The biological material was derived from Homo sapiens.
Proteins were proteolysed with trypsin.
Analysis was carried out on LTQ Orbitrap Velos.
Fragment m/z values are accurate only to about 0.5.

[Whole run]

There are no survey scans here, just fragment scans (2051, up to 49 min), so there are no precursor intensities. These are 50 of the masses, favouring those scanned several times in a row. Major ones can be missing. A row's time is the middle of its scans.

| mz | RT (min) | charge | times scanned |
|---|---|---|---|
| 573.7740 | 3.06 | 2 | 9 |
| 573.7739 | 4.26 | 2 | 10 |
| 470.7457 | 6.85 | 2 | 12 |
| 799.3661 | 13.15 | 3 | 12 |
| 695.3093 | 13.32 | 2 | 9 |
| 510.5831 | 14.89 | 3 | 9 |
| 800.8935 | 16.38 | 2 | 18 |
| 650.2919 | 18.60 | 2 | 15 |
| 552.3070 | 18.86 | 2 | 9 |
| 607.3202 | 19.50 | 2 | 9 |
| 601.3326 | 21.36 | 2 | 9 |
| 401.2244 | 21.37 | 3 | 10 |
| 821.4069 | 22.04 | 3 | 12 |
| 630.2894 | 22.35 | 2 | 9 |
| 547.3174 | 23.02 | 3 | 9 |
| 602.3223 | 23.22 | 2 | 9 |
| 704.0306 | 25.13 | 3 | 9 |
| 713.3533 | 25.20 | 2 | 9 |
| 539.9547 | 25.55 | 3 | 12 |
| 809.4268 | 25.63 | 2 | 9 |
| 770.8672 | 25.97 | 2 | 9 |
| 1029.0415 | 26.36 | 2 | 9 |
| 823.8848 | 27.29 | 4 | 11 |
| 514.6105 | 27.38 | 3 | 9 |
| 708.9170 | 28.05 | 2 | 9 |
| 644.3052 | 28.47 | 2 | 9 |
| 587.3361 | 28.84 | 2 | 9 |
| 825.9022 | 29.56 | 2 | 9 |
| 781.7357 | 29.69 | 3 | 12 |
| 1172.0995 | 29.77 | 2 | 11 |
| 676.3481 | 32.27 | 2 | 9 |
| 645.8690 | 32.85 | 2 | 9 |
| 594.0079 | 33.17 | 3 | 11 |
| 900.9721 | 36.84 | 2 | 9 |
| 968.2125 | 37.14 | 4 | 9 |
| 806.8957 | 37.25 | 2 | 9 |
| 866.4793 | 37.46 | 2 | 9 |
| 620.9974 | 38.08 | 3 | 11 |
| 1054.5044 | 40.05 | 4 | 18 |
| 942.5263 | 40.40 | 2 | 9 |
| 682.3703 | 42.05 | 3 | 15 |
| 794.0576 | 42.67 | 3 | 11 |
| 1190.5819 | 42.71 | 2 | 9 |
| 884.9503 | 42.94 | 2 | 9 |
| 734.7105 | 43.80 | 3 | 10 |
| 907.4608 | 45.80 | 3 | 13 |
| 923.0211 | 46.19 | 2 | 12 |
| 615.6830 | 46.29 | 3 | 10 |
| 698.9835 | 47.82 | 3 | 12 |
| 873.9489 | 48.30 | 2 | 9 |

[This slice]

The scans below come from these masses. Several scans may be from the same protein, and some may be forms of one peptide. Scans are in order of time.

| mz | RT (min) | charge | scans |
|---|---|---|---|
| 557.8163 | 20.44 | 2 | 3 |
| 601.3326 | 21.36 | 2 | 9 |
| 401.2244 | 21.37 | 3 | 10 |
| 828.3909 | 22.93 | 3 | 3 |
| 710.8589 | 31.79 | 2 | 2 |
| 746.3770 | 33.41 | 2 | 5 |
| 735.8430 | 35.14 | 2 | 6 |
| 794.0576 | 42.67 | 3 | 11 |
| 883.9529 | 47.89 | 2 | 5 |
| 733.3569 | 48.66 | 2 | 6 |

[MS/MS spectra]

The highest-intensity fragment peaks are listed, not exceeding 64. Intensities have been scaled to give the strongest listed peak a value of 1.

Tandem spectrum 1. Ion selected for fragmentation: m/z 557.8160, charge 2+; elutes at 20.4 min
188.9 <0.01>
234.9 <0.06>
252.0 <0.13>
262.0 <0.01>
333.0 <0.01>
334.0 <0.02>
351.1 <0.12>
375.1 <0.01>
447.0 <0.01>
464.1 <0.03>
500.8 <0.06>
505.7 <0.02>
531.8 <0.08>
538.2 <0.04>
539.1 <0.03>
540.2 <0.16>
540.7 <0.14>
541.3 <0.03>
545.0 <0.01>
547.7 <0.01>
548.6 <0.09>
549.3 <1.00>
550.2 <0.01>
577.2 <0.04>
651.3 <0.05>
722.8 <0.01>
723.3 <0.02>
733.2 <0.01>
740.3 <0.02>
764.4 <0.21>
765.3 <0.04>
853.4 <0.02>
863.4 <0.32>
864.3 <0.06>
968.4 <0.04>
Fragment ions:
375.1,y3
538.2,y4
651.3,y5
764.4,y6
863.4,y7
500.8,y8^2
252.0,b2
351.1,b3
464.1,b4
577.2,b5
740.3,b6
853.4,b7
968.4,b8
234.9,b2-17
333.0,b3-18
334.0,b3-17
548.6,precursor-18^2
765.3,y6 isotope
864.3,y7 isotope
Peptide: NHVLIYLDK 0.99
Protein: Alpha-2-macroglobulin (A2M, P01023)

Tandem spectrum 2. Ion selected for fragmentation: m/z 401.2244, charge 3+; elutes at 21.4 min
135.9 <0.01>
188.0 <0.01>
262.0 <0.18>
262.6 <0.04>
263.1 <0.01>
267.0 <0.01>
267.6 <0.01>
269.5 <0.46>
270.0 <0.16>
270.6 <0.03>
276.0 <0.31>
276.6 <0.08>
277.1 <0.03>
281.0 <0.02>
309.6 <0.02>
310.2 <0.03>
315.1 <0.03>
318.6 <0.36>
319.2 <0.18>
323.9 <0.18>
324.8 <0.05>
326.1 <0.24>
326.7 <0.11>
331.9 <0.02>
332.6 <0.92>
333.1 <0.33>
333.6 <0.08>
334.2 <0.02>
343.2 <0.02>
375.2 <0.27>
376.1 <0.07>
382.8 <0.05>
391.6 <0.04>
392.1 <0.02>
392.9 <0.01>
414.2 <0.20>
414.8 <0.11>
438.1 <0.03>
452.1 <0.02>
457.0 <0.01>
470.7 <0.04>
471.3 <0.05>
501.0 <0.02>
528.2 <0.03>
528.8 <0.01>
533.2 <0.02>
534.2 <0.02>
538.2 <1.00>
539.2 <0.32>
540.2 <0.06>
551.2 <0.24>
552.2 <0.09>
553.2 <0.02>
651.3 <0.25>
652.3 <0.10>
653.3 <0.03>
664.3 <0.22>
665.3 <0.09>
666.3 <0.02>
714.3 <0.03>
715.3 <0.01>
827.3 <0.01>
Against scan 1, this peptide measures about 87.03 Da heavier. Shared peaks include that scan's y3, y4 and y5. Moved by the same mass: that scan's b3 to 438.1 (b4 here), b4 to 551.2 (b5 here), b5 to 664.3 (b6 here).
Fragment ions:
262.0,y2
375.2,y3
538.2,y4
269.5,y4^2
651.3,y5
326.1,y5^2
382.8,y6^2
438.1,b4
551.2,b5
276.0,b5^2
664.3,b6
332.6,b6^2
414.2,b7^2
470.7,b8^2
528.2,b9^2
323.9,b6-18^2
376.1,y3 isotope
539.2,y4 isotope
552.2,b5 isotope
652.3,y5 isotope
665.3,b6 isotope
Peptide: SNHVLIYLDK 0.99
Protein: Alpha-2-macroglobulin (A2M, P01023)

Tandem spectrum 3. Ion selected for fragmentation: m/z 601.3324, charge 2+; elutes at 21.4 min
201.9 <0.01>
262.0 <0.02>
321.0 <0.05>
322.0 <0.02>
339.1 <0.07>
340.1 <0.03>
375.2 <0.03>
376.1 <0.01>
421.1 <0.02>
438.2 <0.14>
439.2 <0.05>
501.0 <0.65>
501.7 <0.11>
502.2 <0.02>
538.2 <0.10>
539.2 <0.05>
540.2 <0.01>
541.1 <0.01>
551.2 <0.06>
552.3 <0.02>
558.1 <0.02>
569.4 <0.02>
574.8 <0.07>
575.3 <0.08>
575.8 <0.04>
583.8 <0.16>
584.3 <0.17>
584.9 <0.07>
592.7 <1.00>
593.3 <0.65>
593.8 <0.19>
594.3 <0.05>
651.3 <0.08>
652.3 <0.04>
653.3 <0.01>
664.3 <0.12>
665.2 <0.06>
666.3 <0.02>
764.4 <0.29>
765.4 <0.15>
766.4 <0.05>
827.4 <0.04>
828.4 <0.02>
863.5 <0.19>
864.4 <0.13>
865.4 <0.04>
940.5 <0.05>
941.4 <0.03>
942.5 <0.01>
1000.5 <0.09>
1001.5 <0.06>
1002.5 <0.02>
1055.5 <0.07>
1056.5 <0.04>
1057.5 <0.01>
The same neutral mass as scan 2, at another charge and at about the same time. Recurring here: scan 2's b4, b5, b6, y2, y3, y4 and y5.
Fragment ions:
262.0,y2
375.2,y3
538.2,y4
651.3,y5
764.4,y6
863.5,y7
1000.5,y8
501.0,y8^2
339.1,b3
438.2,b4
551.2,b5
664.3,b6
827.4,b7
940.5,b8
1055.5,b9
321.0,b3-18
421.1,b4-17
593.3,precursor-17^2
439.2,b4 isotope
539.2,y4 isotope
552.3,b5 isotope
652.3,y5 isotope
665.2,b6 isotope
765.4,y6 isotope
828.4,b7 isotope
864.4,y7 isotope
941.4,b8 isotope
1001.5,y8 isotope
1056.5,b9 isotope
Peptide: SNHVLIYLDK 0.99
Protein: Alpha-2-macroglobulin (A2M, P01023)

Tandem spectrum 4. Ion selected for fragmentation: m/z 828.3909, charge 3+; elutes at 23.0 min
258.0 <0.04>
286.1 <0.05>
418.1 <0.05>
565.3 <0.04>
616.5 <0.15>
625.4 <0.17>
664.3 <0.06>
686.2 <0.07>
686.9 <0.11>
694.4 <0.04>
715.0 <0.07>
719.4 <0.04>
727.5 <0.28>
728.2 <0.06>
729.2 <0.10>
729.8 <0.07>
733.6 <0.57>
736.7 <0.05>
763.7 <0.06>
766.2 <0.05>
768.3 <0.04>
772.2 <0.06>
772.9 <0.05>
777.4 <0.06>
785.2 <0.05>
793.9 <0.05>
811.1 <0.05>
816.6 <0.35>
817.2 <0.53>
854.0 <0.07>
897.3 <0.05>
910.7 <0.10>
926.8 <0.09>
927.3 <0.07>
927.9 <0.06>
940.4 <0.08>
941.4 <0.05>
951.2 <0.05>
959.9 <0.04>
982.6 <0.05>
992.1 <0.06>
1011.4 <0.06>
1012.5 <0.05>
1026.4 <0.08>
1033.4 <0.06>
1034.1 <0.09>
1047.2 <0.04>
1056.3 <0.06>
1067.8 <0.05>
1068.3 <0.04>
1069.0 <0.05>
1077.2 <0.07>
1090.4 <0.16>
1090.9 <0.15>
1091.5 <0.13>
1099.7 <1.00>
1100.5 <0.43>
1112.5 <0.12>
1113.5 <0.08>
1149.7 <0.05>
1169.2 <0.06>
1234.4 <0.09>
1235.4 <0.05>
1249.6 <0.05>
Fragment ions:
418.1,y4
565.3,y5
664.3,y6
777.4,y7
940.4,y8
1011.4,y9
1112.5,y10
1249.6,y11
625.4,y11^2
729.2,y13^2
793.9,y14^2
926.8,y16^2
1099.7,y19^2
733.6,y19^3
286.1,b2
768.3,b6
897.3,b7
1026.4,b8
1234.4,b10
686.2,b11^2
736.7,b12^2
772.2,b13^2
854.0,b14^2
910.7,b15^2
959.9,b16^2
1033.4,b17^2
616.5,y11-18^2
1090.4,y19-18^2
727.5,y19-18^3 or b12-18^2
941.4,y8 isotope
1012.5,y9 isotope
1113.5,y10 isotope
1235.4,b10 isotope
Peptide: WVSEEHEEAHHTAYLVFSPSK 0.99
Protein: Alpha-2-macroglobulin (A2M, P01023)

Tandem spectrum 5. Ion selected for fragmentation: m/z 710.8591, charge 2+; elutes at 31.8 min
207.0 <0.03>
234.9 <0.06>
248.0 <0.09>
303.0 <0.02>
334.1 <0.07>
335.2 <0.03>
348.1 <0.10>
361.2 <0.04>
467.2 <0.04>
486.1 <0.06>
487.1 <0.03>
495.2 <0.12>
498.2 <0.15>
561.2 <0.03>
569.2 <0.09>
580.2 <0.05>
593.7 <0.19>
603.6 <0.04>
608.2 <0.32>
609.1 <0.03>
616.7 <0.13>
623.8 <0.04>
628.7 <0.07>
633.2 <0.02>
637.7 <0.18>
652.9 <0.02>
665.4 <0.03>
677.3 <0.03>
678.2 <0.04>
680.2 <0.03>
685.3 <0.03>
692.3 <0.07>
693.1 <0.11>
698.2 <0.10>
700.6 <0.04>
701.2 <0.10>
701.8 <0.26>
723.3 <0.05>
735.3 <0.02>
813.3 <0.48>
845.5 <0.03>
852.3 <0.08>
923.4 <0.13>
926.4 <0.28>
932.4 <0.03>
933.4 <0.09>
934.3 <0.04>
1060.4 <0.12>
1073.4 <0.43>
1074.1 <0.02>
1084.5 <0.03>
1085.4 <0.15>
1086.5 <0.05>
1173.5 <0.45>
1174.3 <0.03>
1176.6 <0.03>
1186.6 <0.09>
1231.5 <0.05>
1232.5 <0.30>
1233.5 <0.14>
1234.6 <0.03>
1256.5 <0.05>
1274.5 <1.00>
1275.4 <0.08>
Fragment ions:
248.0,y2
361.2,y3
498.2,y4
569.2,y5
698.2,y6
813.3,y7
926.4,y8
1073.4,y9
1186.6,y10
593.7,y10^2
234.9,b2
348.1,b3
495.2,b4
608.2,b5
723.3,b6
852.3,b7
923.4,b8
1060.4,b9
1173.5,b10
1274.5,b11
637.7,b11^2
680.2,y6-18
1256.5,b11-18
207.0,a2
467.2,a4
580.2,a5
701.8,precursor-18^2
609.1,b5 isotope
1275.4,b11 isotope
Peptide: AYIFIDEAHITQ 0.99
Protein: Alpha-2-macroglobulin (A2M, P01023)

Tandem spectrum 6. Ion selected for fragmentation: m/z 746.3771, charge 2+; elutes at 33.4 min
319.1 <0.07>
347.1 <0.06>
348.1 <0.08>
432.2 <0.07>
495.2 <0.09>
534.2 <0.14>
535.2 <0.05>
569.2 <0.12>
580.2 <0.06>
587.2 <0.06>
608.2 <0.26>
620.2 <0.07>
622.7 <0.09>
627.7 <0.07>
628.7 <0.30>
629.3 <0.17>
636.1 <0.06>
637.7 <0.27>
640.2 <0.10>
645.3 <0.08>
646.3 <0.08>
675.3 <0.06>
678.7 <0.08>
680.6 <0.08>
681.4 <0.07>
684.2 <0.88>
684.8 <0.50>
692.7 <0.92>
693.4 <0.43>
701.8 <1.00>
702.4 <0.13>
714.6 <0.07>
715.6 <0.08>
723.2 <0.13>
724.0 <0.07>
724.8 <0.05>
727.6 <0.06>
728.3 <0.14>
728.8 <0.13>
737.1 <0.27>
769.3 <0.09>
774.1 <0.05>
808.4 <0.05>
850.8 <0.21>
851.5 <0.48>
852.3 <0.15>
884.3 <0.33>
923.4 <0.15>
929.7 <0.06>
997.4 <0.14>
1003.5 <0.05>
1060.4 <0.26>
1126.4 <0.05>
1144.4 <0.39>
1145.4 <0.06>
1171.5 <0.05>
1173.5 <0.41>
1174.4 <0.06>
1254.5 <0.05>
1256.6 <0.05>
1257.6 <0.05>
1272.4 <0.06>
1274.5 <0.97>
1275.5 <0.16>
Relative to scan 5, this peptide measures about 71.04 Da heavier. The peaks in common include scan 5's b5, b6, b7, b8, b9, b10, b11 and b11^2. Shifted by that mass: that scan's y2 to 319.1 (y3 here), y3 to 432.2 (y4 here), y4 to 569.2 (y5 here), y5 to 640.2 (y6 here), y6 to 769.3 (y7 here).
Fragment ions:
319.1,y3
432.2,y4
569.2,y5
640.2,y6
769.3,y7
884.3,y8
997.4,y9
1144.4,y10
1257.6,y11
629.3,y11^2
348.1,b3
495.2,b4
608.2,b5
723.2,b6
852.3,b7
923.4,b8
1060.4,b9
1173.5,b10
1274.5,b11
637.7,b11^2
1126.4,y10-18
1256.6,b11-18
580.2,a5
701.8,b12^2 or y12-18^2
737.1,precursor-18^2
1145.4,y10 isotope
1174.4,b10 isotope
1275.5,b11 isotope
Peptide: AYIFIDEAHITQA 0.99
Protein: Alpha-2-macroglobulin (A2M, P01023)

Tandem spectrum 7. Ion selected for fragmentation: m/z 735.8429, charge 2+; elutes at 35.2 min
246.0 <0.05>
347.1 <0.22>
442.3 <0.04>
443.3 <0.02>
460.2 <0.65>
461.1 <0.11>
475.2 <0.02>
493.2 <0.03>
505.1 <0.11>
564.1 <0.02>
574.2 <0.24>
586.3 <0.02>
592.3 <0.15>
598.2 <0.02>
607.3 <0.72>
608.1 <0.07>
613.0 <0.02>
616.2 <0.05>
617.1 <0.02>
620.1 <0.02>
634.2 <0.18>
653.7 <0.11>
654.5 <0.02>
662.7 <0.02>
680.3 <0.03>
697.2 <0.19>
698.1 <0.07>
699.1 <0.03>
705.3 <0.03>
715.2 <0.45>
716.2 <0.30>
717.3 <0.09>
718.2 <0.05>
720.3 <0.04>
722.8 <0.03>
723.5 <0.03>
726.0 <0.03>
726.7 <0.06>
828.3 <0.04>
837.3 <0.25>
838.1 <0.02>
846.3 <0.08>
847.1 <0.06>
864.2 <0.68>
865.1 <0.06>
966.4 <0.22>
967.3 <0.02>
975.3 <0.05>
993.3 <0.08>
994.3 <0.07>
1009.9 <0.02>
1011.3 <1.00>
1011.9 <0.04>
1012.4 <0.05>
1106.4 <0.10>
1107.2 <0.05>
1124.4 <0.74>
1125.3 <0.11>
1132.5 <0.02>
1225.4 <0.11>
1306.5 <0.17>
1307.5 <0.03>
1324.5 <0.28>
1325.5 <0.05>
Fragment ions:
246.0,y2
347.1,y3
460.2,y4
607.3,y5
837.3,y7
966.4,y8
505.1,b5
634.2,b6
864.2,b8
1011.3,b9
1124.4,b10
1225.4,b11
1324.5,b12
442.3,y4-18
720.3,y6-18
616.2,b6-18
715.2,b7-18
846.3,b8-18
993.3,b9-18
1106.4,b10-18
1306.5,b12-18
705.3,a7
461.1,y4 isotope
838.1,y7 isotope
865.1,b8 isotope
967.3,y8 isotope
1107.2,b10-18 isotope
1125.3,b10 isotope
1325.5,b12 isotope
Peptide: SSSNEEVMFLTVQ 0.99
Protein: Alpha-2-macroglobulin (A2M, P01023)

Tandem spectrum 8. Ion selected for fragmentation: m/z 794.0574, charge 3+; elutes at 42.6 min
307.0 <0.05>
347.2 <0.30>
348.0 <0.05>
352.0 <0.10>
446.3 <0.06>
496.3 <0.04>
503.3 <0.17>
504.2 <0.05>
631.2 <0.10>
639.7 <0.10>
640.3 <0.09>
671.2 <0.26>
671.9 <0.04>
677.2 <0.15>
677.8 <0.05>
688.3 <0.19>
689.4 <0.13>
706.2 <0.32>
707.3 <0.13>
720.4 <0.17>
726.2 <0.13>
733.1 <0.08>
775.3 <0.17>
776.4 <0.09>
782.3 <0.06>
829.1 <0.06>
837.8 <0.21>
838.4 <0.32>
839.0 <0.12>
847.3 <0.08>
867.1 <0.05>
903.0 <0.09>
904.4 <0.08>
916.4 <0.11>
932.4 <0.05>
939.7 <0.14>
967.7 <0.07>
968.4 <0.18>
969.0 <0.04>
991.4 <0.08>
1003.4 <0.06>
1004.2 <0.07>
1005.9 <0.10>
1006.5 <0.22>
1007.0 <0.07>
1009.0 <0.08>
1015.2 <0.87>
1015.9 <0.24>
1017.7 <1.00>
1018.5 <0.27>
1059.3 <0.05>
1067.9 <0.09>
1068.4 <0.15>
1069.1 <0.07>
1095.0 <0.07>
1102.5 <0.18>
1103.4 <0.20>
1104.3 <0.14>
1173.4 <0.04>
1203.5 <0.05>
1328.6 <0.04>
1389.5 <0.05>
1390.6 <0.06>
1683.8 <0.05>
Fragment ions:
1103.4,b21^2
1067.9,y20-18^2
1389.5,b14-17
Peptide: LLATLCSAEVCQCAEGKCPRQR isolated at M+1 0.20 / SGTLSPEIFEKSTIDSNENRR 0.05 / anything else 0.75
The fragments do not clearly separate these candidates.
Protein: Complement C4-A (C4A, P0C0L4) (or a close relative), if the peptide is right

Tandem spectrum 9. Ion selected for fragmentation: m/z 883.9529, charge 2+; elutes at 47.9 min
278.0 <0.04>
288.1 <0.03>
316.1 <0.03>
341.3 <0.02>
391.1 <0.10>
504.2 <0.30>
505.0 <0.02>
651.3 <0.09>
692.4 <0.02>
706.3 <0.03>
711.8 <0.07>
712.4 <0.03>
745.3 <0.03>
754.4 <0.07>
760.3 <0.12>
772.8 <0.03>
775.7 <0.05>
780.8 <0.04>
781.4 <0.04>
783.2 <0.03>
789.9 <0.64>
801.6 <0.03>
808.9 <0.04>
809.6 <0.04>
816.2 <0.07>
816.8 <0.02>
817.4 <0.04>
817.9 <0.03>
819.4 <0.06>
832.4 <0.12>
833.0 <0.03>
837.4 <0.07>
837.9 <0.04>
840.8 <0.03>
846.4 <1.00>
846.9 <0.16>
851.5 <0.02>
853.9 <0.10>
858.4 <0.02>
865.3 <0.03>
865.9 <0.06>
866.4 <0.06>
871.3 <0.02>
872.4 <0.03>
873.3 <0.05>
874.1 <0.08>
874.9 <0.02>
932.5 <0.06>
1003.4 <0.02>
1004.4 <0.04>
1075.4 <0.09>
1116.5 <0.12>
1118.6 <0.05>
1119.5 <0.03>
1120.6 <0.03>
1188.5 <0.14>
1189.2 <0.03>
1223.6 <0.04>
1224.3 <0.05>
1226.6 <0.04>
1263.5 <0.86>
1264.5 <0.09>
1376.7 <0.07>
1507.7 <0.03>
Fragment ions:
651.3,y6
1263.5,y11
1376.7,y12
278.0,b2
391.1,b3
858.4,b7
1116.5,b9
1507.7,b12
789.9,b13^2
846.4,b14^2
712.4,b6-18
504.2,y5 or b4
874.9,precursor-18^2
1264.5,y11 isotope
Peptide: YNILPEKEEFPFALG 0.99
Protein: Alpha-2-macroglobulin (A2M, P01023)

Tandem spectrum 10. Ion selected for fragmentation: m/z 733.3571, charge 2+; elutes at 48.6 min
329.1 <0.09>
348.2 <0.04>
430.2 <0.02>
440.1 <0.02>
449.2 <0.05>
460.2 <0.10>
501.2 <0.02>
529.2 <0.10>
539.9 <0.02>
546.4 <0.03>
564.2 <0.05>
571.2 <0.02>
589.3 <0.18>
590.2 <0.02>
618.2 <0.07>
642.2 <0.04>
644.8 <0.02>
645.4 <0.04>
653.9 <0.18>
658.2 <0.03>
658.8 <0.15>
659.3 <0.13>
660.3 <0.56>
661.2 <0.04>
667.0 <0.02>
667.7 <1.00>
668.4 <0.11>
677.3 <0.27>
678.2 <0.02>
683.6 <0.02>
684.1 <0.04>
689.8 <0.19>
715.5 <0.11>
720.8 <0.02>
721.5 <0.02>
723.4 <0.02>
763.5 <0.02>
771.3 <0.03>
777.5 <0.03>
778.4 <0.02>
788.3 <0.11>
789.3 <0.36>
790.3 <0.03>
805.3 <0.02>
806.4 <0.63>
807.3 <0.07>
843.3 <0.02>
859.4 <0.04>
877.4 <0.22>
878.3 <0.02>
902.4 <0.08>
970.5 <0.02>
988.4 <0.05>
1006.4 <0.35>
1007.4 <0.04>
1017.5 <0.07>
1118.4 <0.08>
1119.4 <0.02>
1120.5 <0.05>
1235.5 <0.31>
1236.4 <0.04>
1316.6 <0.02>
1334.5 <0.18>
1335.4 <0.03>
Fragment ions:
460.2,y4
589.3,y5
660.3,y6
789.3,y7
902.4,y8
1017.5,y9
1118.4,y10
348.2,b3
449.2,b4
564.2,b5
677.3,b6
806.4,b7
877.4,b8
1006.4,b9
1120.5,b10
1235.5,b11
1334.5,b12
329.1,y3-17
571.2,y5-18
642.2,y6-18
771.3,y7-18
659.3,b6-18
788.3,b7-18
859.4,b8-18
988.4,b9-18
590.2,y5 isotope
661.2,y6 isotope
678.2,b6 isotope
790.3,y7 isotope
807.3,b7 isotope
878.3,b8 isotope
1007.4,b9 isotope
1119.4,y10 isotope
1236.4,b11 isotope
1335.4,b12 isotope
Peptide: SLFTDLEAENDVL 0.99
Protein: Alpha-2-macroglobulin (A2M, P01023)

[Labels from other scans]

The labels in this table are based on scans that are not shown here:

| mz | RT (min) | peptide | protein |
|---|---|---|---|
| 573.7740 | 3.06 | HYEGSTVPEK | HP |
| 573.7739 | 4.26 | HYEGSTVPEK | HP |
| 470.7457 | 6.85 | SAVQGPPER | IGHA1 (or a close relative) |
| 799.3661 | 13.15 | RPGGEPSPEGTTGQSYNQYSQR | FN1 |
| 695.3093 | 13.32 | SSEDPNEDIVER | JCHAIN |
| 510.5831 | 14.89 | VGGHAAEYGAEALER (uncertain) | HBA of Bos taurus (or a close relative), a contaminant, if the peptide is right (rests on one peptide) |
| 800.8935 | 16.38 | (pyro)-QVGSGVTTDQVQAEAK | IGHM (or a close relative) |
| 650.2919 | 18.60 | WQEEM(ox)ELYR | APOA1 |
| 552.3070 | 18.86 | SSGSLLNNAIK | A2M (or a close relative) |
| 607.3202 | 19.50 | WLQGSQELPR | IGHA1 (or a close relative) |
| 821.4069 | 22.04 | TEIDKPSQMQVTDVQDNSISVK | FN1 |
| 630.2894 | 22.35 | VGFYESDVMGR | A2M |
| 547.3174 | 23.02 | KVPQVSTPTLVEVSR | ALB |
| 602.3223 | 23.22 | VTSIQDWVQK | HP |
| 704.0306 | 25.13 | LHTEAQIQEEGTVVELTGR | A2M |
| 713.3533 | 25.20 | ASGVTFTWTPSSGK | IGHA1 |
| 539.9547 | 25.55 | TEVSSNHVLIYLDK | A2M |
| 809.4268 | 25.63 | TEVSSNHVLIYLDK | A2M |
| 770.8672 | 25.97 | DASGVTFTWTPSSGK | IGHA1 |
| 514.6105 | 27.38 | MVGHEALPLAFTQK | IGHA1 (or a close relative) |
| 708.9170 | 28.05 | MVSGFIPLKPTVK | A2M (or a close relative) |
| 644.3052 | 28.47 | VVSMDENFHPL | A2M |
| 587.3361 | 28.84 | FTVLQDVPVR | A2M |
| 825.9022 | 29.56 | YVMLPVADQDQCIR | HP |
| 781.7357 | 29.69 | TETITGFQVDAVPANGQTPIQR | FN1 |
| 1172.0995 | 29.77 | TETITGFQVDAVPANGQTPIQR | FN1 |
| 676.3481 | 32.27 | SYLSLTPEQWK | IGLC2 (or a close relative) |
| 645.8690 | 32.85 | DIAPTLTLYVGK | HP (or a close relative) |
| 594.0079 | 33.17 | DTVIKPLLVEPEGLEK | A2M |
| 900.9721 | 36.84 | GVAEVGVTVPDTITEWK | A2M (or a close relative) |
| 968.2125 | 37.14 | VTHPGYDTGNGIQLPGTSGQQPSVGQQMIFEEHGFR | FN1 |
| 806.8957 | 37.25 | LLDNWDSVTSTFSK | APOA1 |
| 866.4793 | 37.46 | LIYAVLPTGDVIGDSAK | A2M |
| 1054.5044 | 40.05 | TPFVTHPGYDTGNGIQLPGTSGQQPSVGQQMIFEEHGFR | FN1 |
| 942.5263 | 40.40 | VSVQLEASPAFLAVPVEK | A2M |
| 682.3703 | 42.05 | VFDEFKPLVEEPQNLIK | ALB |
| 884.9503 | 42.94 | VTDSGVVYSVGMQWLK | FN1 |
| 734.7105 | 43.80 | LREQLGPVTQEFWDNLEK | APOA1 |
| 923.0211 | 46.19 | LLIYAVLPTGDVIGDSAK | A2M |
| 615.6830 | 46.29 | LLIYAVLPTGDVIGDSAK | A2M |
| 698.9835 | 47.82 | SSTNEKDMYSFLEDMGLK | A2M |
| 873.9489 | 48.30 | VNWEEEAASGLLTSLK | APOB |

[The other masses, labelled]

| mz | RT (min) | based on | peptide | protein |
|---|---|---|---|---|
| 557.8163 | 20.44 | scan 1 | NHVLIYLDK | A2M |
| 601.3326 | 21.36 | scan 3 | SNHVLIYLDK | A2M |
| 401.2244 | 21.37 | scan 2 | SNHVLIYLDK | A2M |
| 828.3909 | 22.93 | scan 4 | WVSEEHEEAHHTAYLVFSPSK | A2M |
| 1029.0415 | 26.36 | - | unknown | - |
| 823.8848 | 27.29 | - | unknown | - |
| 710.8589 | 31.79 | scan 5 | AYIFIDEAHITQ | A2M |
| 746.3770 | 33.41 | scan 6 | AYIFIDEAHITQA | A2M |
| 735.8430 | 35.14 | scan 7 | SSSNEEVMFLTVQ | A2M |
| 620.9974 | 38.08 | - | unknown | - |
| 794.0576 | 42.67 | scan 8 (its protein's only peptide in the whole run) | LLATLCSAEVCQCAEGKCPRQR isolated at M+1 (only a guess) | C4A (or a close relative), if the peptide is right (rests on one peptide) |
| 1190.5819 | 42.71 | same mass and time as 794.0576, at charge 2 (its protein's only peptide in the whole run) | LLATLCSAEVCQCAEGKCPRQR isolated at M+1 (only a guess) | C4A (or a close relative), if the peptide is right (rests on one peptide) |
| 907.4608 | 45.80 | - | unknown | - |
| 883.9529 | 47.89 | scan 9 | YNILPEKEEFPFALG | A2M |
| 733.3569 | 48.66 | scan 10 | SLFTDLEAENDVL | A2M |

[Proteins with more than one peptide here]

- Scans 1, 2, 3, 4, 5, 6, 7, 9 and 10: 8 peptides of Alpha-2-macroglobulin (A2M, P01023). These scans cover residues 72-84, 94-106, 436-456, 1054-1066, 1330-1344 and 1412-1421 of its 1474 residues.